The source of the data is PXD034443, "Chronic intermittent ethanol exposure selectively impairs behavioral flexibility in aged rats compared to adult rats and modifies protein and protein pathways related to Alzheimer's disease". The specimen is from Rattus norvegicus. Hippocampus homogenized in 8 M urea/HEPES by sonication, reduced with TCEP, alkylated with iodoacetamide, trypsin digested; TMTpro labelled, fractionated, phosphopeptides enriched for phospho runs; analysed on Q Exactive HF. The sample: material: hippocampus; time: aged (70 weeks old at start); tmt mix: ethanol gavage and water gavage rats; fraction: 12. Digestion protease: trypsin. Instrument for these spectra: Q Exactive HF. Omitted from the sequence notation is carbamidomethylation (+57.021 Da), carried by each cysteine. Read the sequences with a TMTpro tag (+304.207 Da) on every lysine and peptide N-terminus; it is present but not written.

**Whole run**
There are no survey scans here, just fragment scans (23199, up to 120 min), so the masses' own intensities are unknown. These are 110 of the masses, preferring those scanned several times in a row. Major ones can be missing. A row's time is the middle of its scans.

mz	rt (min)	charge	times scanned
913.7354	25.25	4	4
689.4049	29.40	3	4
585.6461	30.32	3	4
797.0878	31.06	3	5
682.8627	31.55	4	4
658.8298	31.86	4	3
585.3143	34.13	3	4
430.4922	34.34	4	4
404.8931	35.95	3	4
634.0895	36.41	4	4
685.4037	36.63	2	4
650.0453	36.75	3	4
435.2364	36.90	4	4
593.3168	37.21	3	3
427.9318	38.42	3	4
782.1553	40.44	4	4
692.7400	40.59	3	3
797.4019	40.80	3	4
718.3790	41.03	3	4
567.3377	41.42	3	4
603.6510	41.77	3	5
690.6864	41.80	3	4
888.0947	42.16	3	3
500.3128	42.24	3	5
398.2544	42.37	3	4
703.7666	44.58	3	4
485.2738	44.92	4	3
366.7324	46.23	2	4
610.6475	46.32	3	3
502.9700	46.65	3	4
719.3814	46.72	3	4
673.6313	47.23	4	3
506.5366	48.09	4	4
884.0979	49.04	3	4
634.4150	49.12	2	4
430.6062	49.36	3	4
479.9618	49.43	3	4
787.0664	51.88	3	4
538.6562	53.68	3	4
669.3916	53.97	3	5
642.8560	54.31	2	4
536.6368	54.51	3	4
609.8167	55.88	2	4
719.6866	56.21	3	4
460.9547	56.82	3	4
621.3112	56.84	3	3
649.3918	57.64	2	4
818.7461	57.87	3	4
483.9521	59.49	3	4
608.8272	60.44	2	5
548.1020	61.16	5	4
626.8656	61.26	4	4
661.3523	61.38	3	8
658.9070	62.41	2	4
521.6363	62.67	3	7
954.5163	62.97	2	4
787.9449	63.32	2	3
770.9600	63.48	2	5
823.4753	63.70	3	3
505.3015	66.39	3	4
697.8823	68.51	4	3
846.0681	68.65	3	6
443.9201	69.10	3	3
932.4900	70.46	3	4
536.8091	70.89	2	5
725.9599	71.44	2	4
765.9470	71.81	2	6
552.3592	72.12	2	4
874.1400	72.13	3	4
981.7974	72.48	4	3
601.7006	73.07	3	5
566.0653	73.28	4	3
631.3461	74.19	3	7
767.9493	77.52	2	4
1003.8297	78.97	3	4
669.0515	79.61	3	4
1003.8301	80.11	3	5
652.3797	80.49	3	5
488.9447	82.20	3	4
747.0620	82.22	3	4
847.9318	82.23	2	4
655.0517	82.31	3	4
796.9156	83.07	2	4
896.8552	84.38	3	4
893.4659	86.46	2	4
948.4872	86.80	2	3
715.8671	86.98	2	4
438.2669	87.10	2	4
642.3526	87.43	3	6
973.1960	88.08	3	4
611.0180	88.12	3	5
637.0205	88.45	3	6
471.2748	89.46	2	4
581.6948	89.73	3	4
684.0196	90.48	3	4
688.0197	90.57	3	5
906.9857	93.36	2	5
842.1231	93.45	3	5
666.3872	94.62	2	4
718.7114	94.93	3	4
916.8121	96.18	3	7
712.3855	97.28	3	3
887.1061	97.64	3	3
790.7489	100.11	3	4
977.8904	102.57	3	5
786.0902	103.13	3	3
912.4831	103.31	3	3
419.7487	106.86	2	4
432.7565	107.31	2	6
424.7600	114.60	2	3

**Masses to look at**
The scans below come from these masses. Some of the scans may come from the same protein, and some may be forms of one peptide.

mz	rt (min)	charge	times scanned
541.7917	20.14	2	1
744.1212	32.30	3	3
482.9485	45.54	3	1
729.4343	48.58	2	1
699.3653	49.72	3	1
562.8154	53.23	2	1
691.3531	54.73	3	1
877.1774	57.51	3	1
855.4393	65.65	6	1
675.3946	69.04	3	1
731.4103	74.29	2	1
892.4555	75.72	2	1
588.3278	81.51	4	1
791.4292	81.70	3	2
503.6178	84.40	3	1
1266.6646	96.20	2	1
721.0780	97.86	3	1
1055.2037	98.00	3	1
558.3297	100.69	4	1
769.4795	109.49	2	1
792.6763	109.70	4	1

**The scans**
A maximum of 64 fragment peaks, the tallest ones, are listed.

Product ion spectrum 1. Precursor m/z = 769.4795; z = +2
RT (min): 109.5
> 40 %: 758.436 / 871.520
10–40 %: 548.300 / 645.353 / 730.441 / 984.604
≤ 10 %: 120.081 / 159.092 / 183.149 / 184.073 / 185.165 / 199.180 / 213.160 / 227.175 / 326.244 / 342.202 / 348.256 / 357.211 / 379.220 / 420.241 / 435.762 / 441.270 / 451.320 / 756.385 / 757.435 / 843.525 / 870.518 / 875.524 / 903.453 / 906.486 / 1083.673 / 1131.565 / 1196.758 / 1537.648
Hits: no peptide assigned

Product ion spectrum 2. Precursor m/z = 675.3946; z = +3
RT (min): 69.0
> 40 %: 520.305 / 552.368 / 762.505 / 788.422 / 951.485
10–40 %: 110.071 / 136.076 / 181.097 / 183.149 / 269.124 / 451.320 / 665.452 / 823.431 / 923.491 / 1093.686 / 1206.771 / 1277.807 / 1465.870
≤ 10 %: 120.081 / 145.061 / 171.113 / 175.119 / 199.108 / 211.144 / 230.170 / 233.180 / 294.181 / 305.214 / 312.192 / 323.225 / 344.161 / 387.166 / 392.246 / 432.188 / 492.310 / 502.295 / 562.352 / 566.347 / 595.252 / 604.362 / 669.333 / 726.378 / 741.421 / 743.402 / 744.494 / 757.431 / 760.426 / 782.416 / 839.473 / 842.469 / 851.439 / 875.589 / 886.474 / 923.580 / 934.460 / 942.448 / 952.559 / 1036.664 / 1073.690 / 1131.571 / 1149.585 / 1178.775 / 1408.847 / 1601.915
Hits: {"SQPGNYPTLPLTK": 0.99}
Ion assignments:
y1 451.320
y2 552.368
y3 665.452
y4 762.505
y5 875.589
y7 1073.690
b1 392.246
b2 520.305
b5 788.422
b6 951.485
b8 1149.585
y4-H2O 744.494
b2-H2O 502.295
b6-NH3 934.460
b8-H2O 1131.571
a2 492.310
a5 760.426
a6 923.491
int(PT-CO) 171.113
int(PT-H2O) 181.097
int(LP-CO) 183.149
int(PT) 199.108
int(LP) 211.144
int(PGN) 269.124
int(PTL-H2O) 294.181
int(PTL) 312.192
int(PGNY) 432.188
imm Y 136.076
whole tag 305.214

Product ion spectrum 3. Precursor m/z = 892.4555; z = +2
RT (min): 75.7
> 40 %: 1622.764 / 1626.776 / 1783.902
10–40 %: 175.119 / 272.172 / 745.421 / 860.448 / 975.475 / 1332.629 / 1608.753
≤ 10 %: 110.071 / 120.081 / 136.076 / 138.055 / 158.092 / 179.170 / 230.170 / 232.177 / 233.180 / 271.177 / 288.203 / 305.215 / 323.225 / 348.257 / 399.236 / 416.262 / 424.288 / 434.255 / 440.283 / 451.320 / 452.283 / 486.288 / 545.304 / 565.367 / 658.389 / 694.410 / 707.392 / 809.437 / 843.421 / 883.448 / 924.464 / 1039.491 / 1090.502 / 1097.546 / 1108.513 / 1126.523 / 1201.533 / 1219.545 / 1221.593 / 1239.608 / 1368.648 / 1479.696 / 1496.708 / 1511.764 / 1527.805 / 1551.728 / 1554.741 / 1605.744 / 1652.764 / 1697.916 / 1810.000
Hits: {"FLEDDDSLEQIR": 0.99}
Ion assignments:
y1 175.119
y2 288.203
y3 416.262
y4 545.304
y5 658.389
y6 745.421
y7 860.448
y8 975.475
y9 1090.502
y10 1219.545
y11 1332.629
b1 452.283
b2 565.367
b3 694.410
b4 809.437
b5 924.464
b6 1039.491
b7 1126.523
b8 1239.608
b9 1368.648
b10 1496.708
y1-NH3 158.092
y2-NH3 271.177
y3-NH3 399.236
y7-NH3 843.421
y10-H2O 1201.533
b7-H2O 1108.513
b8-H2O 1221.593
a1 424.288
prec-H2O²⁺ 883.448
prec 1783.902
imm F 120.081
whole tag 305.215

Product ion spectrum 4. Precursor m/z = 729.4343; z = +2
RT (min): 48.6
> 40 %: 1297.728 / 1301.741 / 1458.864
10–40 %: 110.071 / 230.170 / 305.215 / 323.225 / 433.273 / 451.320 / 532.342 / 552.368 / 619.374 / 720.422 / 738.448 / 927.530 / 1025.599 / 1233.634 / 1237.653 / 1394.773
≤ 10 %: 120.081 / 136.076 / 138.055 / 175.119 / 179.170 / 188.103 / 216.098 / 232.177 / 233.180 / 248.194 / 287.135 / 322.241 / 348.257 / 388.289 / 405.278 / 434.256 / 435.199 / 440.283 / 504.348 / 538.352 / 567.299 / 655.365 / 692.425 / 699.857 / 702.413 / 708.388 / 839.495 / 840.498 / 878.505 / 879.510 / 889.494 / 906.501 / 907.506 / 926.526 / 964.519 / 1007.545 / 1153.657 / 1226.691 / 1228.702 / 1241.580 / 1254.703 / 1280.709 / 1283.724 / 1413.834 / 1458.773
Hits: {"QVSTWTK": 0.99}
Ion assignments:
y1 451.320
y2 552.368
y3 738.448
y4 839.495
y5 926.526
y6 1025.599
b1 433.273
b2 532.342
b3 619.374
b4 720.422
b5 906.501
b6 1007.545
b4-H2O 702.413
a1 405.278
a2 504.348
a4 692.425
a5 878.505
whole tag 305.215
y4 isotope 840.498

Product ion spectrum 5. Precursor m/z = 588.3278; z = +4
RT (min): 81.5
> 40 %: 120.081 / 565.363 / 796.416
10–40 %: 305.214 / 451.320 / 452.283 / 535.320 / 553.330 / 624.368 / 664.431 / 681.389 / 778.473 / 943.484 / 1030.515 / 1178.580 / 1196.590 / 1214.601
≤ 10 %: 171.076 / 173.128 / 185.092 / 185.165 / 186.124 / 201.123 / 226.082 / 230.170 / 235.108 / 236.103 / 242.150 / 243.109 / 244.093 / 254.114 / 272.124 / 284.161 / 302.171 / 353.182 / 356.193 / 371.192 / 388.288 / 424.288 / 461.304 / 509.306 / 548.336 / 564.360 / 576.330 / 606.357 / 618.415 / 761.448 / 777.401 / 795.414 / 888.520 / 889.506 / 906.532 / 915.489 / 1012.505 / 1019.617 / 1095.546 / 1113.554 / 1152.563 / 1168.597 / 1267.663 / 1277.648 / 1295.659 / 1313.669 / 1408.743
Hits: {"FTAGDFSTTVIQNVNK": 0.99}
Ion assignments:
y1 451.320
y2 565.363
y3 664.431
y4 778.473
y5 906.532
y6 1019.617
b1 452.283
b2 553.330
b3 624.368
b4 681.389
b5 796.416
b6 943.484
b7 1030.515
y2-NH3 548.336
y4-NH3 761.448
y5-NH3 889.506
b2-H2O 535.320
b3-H2O 606.357
b7-H2O 1012.505
b8-H2O 1113.554
b9-H2O 1214.601
b10-H2O 1313.669
a1 424.288
a6 915.489
int(TV-CO) 173.128
int(TV) 201.123
int(FS) 235.108
int(IQ) 242.150
int(QN) 243.109
int(AGD) 244.093
int(TTV-H2O) 284.161
int(TTV) 302.171
int(IQN) 356.193
imm F 120.081
whole tag 305.214

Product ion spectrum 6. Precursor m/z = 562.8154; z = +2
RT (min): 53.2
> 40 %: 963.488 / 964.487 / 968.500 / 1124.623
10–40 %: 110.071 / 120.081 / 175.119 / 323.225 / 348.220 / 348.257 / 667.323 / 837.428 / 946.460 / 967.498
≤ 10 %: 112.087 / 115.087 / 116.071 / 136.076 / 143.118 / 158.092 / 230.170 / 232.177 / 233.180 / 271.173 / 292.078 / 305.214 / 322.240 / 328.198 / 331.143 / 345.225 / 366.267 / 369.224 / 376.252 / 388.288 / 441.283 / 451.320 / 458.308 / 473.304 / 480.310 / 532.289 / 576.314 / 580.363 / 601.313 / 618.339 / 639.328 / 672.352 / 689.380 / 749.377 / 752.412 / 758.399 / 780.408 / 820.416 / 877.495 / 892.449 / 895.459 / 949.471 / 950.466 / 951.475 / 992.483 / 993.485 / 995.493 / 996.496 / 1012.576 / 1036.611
Hits: {"AMCIGLR": 0.99}
Ion assignments:
y1 175.119
y3 345.225
y4 458.308
y5 618.339
y6 749.377
b1 376.252
b3 667.323
b4 780.408
b5 837.428
y1-NH3 158.092
y2-NH3 271.173
y3-NH3 328.198
y4-NH3 441.283
y5-NH3 601.313
a1 348.257
a3 639.328
a4 752.412
prec 1124.623
imm R-NH3 112.087
whole tag 305.214

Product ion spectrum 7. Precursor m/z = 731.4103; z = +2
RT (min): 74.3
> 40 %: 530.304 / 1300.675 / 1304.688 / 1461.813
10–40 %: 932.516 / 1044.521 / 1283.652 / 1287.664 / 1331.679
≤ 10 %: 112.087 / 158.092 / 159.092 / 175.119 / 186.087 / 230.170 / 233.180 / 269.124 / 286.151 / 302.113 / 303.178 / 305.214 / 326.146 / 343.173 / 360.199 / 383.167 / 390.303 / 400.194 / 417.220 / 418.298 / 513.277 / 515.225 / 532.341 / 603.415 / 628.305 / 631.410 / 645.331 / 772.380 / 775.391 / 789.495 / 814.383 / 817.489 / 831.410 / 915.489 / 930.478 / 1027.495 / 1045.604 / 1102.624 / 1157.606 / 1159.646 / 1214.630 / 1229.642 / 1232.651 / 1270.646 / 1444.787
Hits: {"LNVWDIGGQR": 0.99}
Ion assignments:
y1 175.119
y2 303.178
y3 360.199
y4 417.220
y5 530.304
y6 645.331
y7 831.410
y8 930.478
y9 1044.521
b1 418.298
b2 532.341
b3 631.410
b4 817.489
b5 932.516
b6 1045.604
b7 1102.624
b8 1159.646
y1-NH3 158.092
y2-NH3 286.151
y3-NH3 343.173
y4-NH3 400.194
y5-NH3 513.277
y6-NH3 628.305
y7-NH3 814.383
y9-NH3 1027.495
b5-NH3 915.489
a1 390.303
a3 603.415
a4 789.495
prec 1461.813
int(NVWD) 515.225
imm R-NH3 112.087
imm W 159.092
whole tag 305.214

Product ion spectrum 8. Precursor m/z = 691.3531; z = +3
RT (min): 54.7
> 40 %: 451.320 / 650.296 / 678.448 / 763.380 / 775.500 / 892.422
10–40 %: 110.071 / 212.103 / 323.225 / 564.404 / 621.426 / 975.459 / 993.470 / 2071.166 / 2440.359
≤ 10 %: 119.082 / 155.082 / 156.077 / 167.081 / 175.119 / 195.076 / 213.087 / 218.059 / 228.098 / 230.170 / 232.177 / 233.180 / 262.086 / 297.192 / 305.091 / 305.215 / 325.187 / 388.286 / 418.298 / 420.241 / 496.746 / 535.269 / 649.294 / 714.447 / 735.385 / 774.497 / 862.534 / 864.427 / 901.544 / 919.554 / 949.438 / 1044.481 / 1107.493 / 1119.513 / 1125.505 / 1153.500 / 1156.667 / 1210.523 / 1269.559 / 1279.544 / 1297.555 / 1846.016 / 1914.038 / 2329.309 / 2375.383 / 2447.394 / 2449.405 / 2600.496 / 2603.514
Hits: {"DDDLETCGSPGGLK": 0.99}
Ion assignments:
y1 451.320
y2 564.404
y3 621.426
y4 678.448
y5 775.500
y6 862.534
y7 919.554
b1 420.241
b2 535.269
b3 650.296
b4 763.380
b5 892.422
b6 993.470
b7 1153.500
b8 1210.523
b9 1297.555
y7-H2O 901.544
b6-H2O 975.459
b9-H2O 1279.544
a4 735.385
a5 864.427
a7 1125.505
a9 1269.559
int(PG) 155.082
int(PGG) 212.103
int(CG) 218.059
int(TC) 262.086
int(CGS) 305.091
int(PGGL) 325.187
whole tag 305.215

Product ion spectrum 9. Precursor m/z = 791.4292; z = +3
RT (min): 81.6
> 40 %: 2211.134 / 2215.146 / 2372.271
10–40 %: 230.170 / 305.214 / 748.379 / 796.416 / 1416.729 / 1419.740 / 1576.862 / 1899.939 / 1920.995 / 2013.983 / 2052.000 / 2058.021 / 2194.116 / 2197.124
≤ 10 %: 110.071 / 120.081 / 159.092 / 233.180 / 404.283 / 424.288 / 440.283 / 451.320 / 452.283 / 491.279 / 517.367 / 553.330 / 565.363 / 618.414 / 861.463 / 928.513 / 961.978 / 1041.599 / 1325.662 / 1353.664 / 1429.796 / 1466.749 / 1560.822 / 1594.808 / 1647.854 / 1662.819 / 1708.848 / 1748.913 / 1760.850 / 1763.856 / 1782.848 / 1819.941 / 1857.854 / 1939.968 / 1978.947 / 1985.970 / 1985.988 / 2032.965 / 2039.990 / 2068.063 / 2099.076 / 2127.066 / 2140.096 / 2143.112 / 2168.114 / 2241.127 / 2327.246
Hits: unknown

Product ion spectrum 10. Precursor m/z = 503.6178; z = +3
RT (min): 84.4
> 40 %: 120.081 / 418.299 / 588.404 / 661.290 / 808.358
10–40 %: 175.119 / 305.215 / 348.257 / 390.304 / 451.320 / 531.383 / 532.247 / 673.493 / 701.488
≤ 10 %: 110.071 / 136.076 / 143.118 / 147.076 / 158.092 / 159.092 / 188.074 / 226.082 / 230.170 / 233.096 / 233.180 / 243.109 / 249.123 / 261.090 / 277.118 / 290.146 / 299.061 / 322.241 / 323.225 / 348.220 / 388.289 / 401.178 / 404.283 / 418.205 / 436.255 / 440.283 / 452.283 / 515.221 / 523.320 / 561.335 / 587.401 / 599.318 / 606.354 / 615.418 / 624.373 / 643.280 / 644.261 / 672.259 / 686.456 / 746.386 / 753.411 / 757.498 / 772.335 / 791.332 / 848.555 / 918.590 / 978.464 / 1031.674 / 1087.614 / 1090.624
Hits: {"LLGIFENQDR": 0.99}
Ion assignments:
y1 175.119
y2 290.146
y3 418.205
y4 532.247
y5 661.290
y6 808.358
y8 978.464
b1 418.299
b2 531.383
b3 588.404
b4 701.488
b5 848.555
y1-NH3 158.092
y3-NH3 401.178
y4-NH3 515.221
y5-H2O 643.280
y5-NH3 644.261
y6-NH3 791.332
a1 390.304
a4 673.493
int(NQ) 243.109
int(FE-CO) 249.123
int(FE) 277.118
imm F 120.081
whole tag 305.215

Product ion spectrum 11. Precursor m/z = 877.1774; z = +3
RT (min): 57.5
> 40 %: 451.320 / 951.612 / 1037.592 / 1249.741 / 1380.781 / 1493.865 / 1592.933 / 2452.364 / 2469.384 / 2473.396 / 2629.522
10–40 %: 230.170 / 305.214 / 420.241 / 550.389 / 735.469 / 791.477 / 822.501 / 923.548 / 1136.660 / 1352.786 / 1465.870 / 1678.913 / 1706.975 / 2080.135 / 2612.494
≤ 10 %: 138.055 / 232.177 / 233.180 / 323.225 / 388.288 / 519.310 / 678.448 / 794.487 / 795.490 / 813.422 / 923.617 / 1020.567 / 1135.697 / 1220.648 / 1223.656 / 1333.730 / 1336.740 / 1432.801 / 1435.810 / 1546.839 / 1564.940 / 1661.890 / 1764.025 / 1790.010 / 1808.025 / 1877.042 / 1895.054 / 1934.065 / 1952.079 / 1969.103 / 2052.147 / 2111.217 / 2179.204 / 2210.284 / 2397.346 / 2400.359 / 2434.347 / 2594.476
Hits: {"DVKPSNMLVNTSGQVK": 0.99}
Ion assignments:
y1 451.320
y2 550.389
y3 678.448
y4 735.469
y5 822.501
y6 923.548
y7 1037.592
y8 1136.660
y13 1678.913
y14 2111.217
y15 2210.284
b1 420.241
b2 519.310
b3 951.612
b5 1135.697
b6 1249.741
b7 1380.781
b8 1493.865
b9 1592.933
b10 1706.975
b11 1808.025
b12 1895.054
b13 1952.079
b14 2080.135
b15 2179.204
y7-NH3 1020.567
y13-NH3 1661.890
b11-H2O 1790.010
b12-H2O 1877.042
b13-H2O 1934.065
a3 923.617
a7 1352.786
a8 1465.870
a9 1564.940
a14 2052.147
prec 2629.522
whole tag 305.214

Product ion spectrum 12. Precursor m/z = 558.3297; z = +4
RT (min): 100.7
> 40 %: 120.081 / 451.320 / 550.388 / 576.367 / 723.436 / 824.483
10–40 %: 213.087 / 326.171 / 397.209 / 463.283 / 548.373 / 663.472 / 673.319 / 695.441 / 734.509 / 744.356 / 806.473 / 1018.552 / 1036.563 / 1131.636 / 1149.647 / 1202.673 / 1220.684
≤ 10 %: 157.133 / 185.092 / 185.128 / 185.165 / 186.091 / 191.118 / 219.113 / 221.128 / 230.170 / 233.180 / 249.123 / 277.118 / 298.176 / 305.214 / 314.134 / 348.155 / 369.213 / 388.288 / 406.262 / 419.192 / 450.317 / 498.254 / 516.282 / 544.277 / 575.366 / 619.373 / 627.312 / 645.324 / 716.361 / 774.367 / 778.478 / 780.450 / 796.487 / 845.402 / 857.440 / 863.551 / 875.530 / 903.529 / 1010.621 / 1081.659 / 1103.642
Hits: {"TGLFTPDLAFEAIVK": 0.99}
Ion assignments:
y1 451.320
y2 550.388
y3 663.472
y4 734.509
y5 863.551
y6 1010.621
y7 1081.659
b1 406.262
b2 463.283
b3 576.367
b4 723.436
b5 824.483
b7 1036.563
b8 1149.647
b9 1220.684
b5-H2O 806.473
b6-H2O 903.529
b7-H2O 1018.552
b8-H2O 1131.636
b9-H2O 1202.673
a3 548.373
a4 695.441
a5 796.487
int(LA-CO) 157.133
int(PD-CO) 185.092
int(LA) 185.128
int(AF-CO) 191.118
int(PD) 213.087
int(AF) 219.113
int(FT-CO) 221.128
int(FT) 249.123
int(FE) 277.118
int(TPD) 314.134
int(PDL) 326.171
int(AFE) 348.155
int(PDLA) 397.209
int(AFEA) 419.192
int(PDLAF) 544.277
int(PDLAFE) 673.319
imm F 120.081
whole tag 305.214

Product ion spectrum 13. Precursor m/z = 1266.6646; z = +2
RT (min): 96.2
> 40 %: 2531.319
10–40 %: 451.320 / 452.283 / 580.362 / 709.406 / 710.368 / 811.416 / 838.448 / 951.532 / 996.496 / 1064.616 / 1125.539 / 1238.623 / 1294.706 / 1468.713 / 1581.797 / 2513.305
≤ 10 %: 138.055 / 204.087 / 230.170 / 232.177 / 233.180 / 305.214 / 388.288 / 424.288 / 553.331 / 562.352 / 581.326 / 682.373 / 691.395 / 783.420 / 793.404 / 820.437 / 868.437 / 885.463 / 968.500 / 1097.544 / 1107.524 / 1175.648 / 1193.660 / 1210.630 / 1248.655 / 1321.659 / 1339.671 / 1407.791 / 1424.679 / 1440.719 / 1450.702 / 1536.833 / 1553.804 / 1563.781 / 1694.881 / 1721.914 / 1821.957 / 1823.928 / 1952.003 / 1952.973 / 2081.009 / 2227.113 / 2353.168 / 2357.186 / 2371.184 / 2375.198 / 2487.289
Hits: {"FEETGQELTELLEEEK": 0.99}
Ion assignments:
y1 451.320
y2 580.362
y3 709.406
y4 838.448
y5 951.532
y6 1064.616
y7 1193.660
y8 1294.706
y9 1407.791
y10 1536.833
y12 1721.914
y14 1952.003
b1 452.283
b2 581.326
b3 710.368
b4 811.416
b5 868.437
b6 996.496
b7 1125.539
b8 1238.623
b9 1339.671
b10 1468.713
b11 1581.797
b12 1694.881
b13 1823.928
b14 1952.973
y2-H2O 562.352
y3-H2O 691.395
y4-H2O 820.437
y7-H2O 1175.648
b4-H2O 793.404
b7-H2O 1107.524
b9-H2O 1321.659
b10-H2O 1450.702
b11-H2O 1563.781
a1 424.288
a2 553.331
a3 682.373
a4 783.420
a6 968.500
a7 1097.544
a8 1210.630
a10 1440.719
a11 1553.804
whole tag 305.214

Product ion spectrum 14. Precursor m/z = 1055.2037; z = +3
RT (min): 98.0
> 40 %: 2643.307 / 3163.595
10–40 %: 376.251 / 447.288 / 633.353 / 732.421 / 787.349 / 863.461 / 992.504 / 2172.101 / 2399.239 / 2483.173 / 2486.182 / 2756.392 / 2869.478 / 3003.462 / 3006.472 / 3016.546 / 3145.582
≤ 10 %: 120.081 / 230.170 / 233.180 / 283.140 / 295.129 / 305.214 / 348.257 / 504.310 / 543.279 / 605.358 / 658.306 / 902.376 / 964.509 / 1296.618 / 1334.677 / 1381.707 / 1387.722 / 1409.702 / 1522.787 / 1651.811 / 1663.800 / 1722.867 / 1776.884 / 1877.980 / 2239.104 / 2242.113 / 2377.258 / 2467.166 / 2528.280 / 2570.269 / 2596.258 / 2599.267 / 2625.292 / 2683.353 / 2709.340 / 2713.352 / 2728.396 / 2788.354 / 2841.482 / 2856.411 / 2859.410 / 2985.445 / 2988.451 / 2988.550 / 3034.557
Hits: {"AAGEVMEPANLLAEEKDEDLLFE + a sodium ion in place of a proton (+21.982 Da) (site open)": 0.90}
Ion assignments:
y2 295.129
y5 658.306
y6 787.349
y7 902.376
y8 1334.677
y11 1663.800
y12 1776.884
y16 2172.101
y22 2788.354
b1 376.251
b2 447.288
b3 504.310
b4 633.353
b5 732.421
b6 863.461
b7 992.504
b11 1387.722
b17 2377.258
b19 2643.307
b20 2756.392
b21 2869.478
b22 3016.546
b19-H2O 2625.292
a1 348.257
a4 605.358
a7 964.509
a20 2728.396
a21 2841.482
a22 2988.550
prec 3163.595
int(PAN) 283.140
imm F 120.081
whole tag 305.214

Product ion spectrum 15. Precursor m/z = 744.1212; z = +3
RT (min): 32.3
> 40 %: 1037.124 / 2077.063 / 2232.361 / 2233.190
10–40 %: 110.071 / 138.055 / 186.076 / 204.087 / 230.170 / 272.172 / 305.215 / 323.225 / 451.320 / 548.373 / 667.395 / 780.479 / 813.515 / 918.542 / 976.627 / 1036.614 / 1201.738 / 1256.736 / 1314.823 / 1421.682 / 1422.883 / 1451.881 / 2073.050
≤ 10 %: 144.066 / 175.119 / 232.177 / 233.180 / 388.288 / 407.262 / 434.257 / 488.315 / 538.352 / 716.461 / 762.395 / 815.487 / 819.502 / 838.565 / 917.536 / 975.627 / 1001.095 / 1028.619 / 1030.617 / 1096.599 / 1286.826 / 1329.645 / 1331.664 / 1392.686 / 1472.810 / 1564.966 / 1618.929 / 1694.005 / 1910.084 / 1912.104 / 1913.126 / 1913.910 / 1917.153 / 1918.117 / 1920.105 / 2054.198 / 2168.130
Hits: {"TKHPQLHIESK": 0.90}
Ion assignments:
y1 451.320
y2 538.352
y3 667.395
y4 780.479
y5 917.536
y6 1030.617
b2 838.565
b3 975.627
b3²⁺ 488.315
imm H 110.071
whole tag 305.215

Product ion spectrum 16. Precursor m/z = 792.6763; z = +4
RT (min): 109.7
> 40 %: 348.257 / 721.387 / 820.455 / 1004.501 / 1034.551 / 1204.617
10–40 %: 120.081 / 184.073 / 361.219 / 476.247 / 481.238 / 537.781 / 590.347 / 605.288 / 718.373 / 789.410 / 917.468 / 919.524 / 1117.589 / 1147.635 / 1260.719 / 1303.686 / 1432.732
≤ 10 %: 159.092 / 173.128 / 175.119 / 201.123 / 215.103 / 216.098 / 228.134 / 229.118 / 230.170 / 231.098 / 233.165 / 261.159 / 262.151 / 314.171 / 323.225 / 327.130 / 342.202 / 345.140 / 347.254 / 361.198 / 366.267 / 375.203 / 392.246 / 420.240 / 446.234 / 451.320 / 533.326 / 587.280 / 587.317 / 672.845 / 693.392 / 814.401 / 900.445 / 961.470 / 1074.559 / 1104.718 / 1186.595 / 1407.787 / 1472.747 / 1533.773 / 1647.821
Hits: {"DLGMVVDLIFLNTEVSLSQALEDVSR": 0.99}
Ion assignments:
y1 175.119
y2 262.151
y3 361.219
y4 476.247
y5 605.288
y6 718.373
y7 789.410
y8 917.468
y9 1004.501
y10 1117.589
y11 1204.617
y12 1303.686
y13 1432.732
y14 1533.773
y15 1647.821
b1 420.240
b2 533.326
b3 590.347
b4 721.387
b5 820.455
b6 919.524
b7 1034.551
b8 1147.635
b9 1260.719
b10 1407.787
y5-H2O 587.280
y8-NH3 900.445
y11-H2O 1186.595
a1 392.246
a4 693.392
int(SL-CO) 173.128
int(SL) 201.123
int(VD) 215.103
int(NT) 216.098
int(LN) 228.134
int(DL) 229.118
int(TE) 231.098
int(IF-CO) 233.165
int(IF) 261.159
int(VVD) 314.171
int(NTE-H2O) 327.130
int(DLI) 342.202
int(NTE) 345.140
int(FLN) 375.203
imm F 120.081

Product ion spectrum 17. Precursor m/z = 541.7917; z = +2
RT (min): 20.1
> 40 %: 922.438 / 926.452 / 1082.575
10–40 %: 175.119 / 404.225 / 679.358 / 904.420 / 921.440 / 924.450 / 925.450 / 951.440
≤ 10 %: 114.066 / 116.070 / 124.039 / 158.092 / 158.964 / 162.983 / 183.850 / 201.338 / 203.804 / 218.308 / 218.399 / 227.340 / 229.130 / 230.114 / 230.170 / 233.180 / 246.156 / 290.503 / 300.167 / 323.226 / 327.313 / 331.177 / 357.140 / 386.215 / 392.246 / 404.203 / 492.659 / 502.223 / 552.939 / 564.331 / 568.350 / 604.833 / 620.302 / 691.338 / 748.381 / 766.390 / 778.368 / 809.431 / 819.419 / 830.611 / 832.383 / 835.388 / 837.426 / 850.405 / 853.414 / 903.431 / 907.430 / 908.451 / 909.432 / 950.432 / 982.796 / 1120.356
Hits: {"SATDSAAR": 0.99}
Ion assignments:
y1 175.119
y2 246.156
y4 404.225
y6 620.302
y7 691.338
b1 392.246
b3 564.331
b4 679.358
b5 766.390
b6 837.426
y1-NH3 158.092
y2-NH3 229.130
y3-NH3 300.167
y4-H2O 386.215
y5-NH3 502.223
b5-H2O 748.381
b6-H2O 819.419
a6 809.431
prec 1082.575
int(SAA) 230.114

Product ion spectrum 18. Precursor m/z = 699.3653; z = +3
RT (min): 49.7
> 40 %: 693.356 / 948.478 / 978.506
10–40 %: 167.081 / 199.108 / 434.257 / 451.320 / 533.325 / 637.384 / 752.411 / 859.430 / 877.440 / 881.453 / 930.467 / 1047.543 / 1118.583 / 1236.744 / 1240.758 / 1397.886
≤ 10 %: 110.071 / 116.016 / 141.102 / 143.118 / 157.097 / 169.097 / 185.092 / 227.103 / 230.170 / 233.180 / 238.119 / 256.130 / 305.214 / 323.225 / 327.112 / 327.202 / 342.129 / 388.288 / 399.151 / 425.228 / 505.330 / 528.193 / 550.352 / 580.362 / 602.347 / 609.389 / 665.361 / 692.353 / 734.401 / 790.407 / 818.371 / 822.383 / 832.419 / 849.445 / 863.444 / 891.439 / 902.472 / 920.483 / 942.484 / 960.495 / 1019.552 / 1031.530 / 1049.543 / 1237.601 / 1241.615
Hits: {"EVCPSAVAPEDGEK": 0.99}
Ion assignments:
y1 451.320
y2 580.362
y3 637.384
y4 752.411
y5 881.453
y6 978.506
y7 1049.543
b1 434.257
b2 533.325
b3 693.356
b4 790.407
b5 877.440
b6 948.478
b7 1047.543
b8 1118.583
y4-H2O 734.401
y5-H2O 863.444
y6-H2O 960.495
y7-H2O 1031.530
b5-H2O 859.430
b6-H2O 930.467
a2 505.330
a3 665.361
a5 849.445
a6 920.483
a7 1019.552
int(AP-CO) 141.102
int(PS-CO) 157.097
int(PS-H2O) 167.081
int(AP) 169.097
int(PS) 185.092
int(PE-CO) 199.108
int(PE) 227.103
int(PSA-H2O) 238.119
int(PSA) 256.130
int(PED) 342.129
int(PEDG) 399.151
int(PEDGE) 528.193
whole tag 305.214

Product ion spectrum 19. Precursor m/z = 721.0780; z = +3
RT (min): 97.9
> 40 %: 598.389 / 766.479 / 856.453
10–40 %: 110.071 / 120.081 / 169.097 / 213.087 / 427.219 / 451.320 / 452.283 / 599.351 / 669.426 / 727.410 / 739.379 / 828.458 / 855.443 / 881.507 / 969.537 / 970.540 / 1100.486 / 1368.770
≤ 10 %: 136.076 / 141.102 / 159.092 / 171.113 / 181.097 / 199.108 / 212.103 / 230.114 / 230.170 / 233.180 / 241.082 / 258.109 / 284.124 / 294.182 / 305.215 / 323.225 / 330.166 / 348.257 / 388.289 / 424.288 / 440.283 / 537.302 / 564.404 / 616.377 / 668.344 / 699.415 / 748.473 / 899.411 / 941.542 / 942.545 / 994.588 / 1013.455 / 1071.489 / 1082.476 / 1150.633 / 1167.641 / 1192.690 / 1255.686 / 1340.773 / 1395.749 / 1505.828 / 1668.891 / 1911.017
Hits: {"FFQELPTLDPAFK": 0.99}
Ion assignments:
y1 451.320
y2 598.389
y3 669.426
y4 766.479
y5 881.507
y6 994.588
y8 1192.690
b1 452.283
b2 599.351
b3 727.410
b4 856.453
b5 969.537
b7 1167.641
b9 1395.749
y4-H2O 748.473
a1 424.288
a3 699.415
a4 828.458
a5 941.542
int(PA-CO) 141.102
int(PA) 169.097
int(PT-CO) 171.113
int(PT-H2O) 181.097
int(PT) 199.108
int(DP) 213.087
int(QE-CO) 230.114
int(QE) 258.109
int(DPA) 284.124
int(TLD) 330.166
int(PTLD) 427.219
imm F 120.081
whole tag 305.215

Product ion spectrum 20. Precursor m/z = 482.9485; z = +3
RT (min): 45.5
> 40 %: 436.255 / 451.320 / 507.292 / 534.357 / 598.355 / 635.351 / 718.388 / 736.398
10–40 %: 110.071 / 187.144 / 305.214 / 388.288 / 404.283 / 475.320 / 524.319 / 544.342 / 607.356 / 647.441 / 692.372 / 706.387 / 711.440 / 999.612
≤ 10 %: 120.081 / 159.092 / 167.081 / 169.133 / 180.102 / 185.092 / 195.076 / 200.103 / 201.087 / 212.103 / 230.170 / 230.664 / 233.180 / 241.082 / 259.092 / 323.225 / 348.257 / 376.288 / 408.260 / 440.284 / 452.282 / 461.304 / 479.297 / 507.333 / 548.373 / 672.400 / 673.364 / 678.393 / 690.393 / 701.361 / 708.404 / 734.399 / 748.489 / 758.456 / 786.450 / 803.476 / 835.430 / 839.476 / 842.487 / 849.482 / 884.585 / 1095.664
Hits: {"MAQTIM[+15.9949]K": 0.99}
Ion assignments:
y1 451.320
y2 598.355
y3 711.440
b1 436.255
b2 507.292
b3 635.351
b4 736.398
b5 849.482
y2-CH4SO 534.357
y3-CH4SO 647.441
y4-CH4SO 748.489
b4-H2O 718.388
a1 408.260
a2 479.297
a3 607.356
a4 708.404
int(AQ) 200.103
whole tag 305.214

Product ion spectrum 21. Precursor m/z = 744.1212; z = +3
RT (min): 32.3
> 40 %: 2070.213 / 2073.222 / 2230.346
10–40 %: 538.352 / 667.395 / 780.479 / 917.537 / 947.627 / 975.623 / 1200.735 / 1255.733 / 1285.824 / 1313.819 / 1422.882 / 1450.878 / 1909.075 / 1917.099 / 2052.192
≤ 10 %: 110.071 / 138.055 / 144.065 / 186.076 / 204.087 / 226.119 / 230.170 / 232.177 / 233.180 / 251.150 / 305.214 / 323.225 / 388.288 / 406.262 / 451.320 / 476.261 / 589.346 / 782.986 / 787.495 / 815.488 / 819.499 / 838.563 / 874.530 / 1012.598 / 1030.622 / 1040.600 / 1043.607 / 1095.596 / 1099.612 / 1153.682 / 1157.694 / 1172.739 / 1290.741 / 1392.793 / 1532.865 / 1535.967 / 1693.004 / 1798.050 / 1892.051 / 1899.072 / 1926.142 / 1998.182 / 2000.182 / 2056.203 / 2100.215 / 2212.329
Same precursor as scan 15 and at about the same time. The peaks in common include scan 15's b2, b3, y1, y2, y3, y4, y5 and y6.
Hits: {"TKHPQLHIESK": 0.99}
Ion assignments:
y1 451.320
y2 538.352
y3 667.395
y4 780.479
y5 917.537
y6 1030.622
y8 1255.733
y9 1392.793
b1 406.262
b2 838.563
b3 975.623
b5 1200.735
b6 1313.819
b7 1450.878
b9 1693.004
a3 947.627
a5 1172.739
a6 1285.824
a7 1422.882
prec 2230.346
int(HPQL) 476.261
int(PQLHI) 589.346
imm H 110.071
whole tag 305.214

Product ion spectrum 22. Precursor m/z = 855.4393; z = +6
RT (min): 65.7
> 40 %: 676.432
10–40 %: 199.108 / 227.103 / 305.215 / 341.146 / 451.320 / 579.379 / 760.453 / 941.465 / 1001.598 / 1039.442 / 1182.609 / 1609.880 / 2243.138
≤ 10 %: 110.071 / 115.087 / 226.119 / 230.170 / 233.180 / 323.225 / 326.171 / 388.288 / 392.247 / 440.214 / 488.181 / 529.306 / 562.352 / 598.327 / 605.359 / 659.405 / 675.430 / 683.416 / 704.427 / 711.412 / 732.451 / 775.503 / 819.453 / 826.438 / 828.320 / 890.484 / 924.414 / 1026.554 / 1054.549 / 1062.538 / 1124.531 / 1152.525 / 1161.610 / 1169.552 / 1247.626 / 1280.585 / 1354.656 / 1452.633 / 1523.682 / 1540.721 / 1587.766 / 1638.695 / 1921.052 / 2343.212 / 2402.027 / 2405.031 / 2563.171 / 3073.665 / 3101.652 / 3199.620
Hits: {"SHS[+79.9663]LDDLQGDADVGKDVPTEKPETCPENVPEVPQK": 0.90}
Ion assignments:
y1 451.320
y2 579.379
y3 676.432
y4 775.503
y6 1001.598
b1 392.247
b2 529.306
b5 924.414
b6 1039.442
b7 1152.525
b8 1280.585
b10 1452.633
b11 1523.682
b12 1638.695
y2-NH3 562.352
y3-NH3 659.405
b3-H3PO4 598.327
b4-H3PO4 711.412
b5-H3PO4 826.438
b6-H3PO4 941.465
b7-H3PO4 1054.549
b8-H3PO4 1182.609
b10-H3PO4 1354.656
b12-H3PO4 1540.721
b17-H3PO4 2343.212
a7 1124.531
int(PT) 199.108
int(PQ) 226.119
int(PE) 227.103
int(VPE) 326.171
int(PEN) 341.146
int(PENV) 440.214
int(PETC) 488.181
int(GKD) 605.359
int(DVGK) 704.427
int(PTEK) 760.453
imm H 110.071
whole tag 305.215

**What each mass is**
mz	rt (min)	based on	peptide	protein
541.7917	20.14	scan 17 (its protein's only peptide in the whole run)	SATDSAAR	Ndufs8 (rests on one peptide)
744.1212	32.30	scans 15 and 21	TKHPQLHIESK	Csnk1d
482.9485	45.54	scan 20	MAQTIM[+15.9949]K	Atp6v1d
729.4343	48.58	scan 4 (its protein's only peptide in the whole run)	QVSTWTK	Acad11 (rests on one peptide)
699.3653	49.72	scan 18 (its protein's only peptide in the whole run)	EVCPSAVAPEDGEK	Atg5 (rests on one peptide)
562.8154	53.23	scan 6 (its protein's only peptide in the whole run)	AMCIGLR	Adprh (rests on one peptide)
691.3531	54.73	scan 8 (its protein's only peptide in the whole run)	DDDLETCGSPGGLK	Lrfn2 (rests on one peptide)
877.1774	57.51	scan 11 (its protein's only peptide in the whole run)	DVKPSNMLVNTSGQVK	Map2k5 (rests on one peptide)
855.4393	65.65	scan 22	SHS[+79.9663]LDDLQGDADVGKDVPTEKPETCPENVPEVPQK	Sash1
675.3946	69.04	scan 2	SQPGNYPTLPLTK	Sash1
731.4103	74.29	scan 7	LNVWDIGGQR	Arl3
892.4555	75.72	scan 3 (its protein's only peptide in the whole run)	FLEDDDSLEQIR	Wars1 (rests on one peptide)
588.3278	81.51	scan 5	FTAGDFSTTVIQNVNK	Atp6v1d
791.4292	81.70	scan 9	unknown	-
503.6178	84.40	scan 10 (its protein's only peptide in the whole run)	LLGIFENQDR	Nudt4 (rests on one peptide)
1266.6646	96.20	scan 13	FEETGQELTELLEEEK	Arl3
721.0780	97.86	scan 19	FFQELPTLDPAFK	Pdxdc1
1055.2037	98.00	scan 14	AAGEVMEPANLLAEEKDEDLLFE plus a sodium ion in place of a proton (+21.982 Da), site not determined	Atp6v1d
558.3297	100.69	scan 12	TGLFTPDLAFEAIVK	Dnm2
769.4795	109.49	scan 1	unknown	-
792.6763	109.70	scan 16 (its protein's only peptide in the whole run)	DLGMVVDLIFLNTEVSLSQALEDVSR	Ncoa5 (rests on one peptide)

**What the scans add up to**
- Scans 2 and 22: 2 peptides of SAM and SH3 domain containing 1 (Sash1, A0A8I6GLI1). These scans cover residues 920-932 and 995-1029 of its 1397 residues.
- Scans 5, 14 and 20: 3 peptides of V-type proton ATPase subunit D (Atp6v1d, A0A8I6A161). These scans cover residues 14-20, 74-89 and 225-247 of its 247 residues.
- Scans 7 and 13: 2 peptides of ADP-ribosylation factor-like protein 3 (Arl3, P37996). These scans cover residues 63-72 and 100-115 of its 182 residues.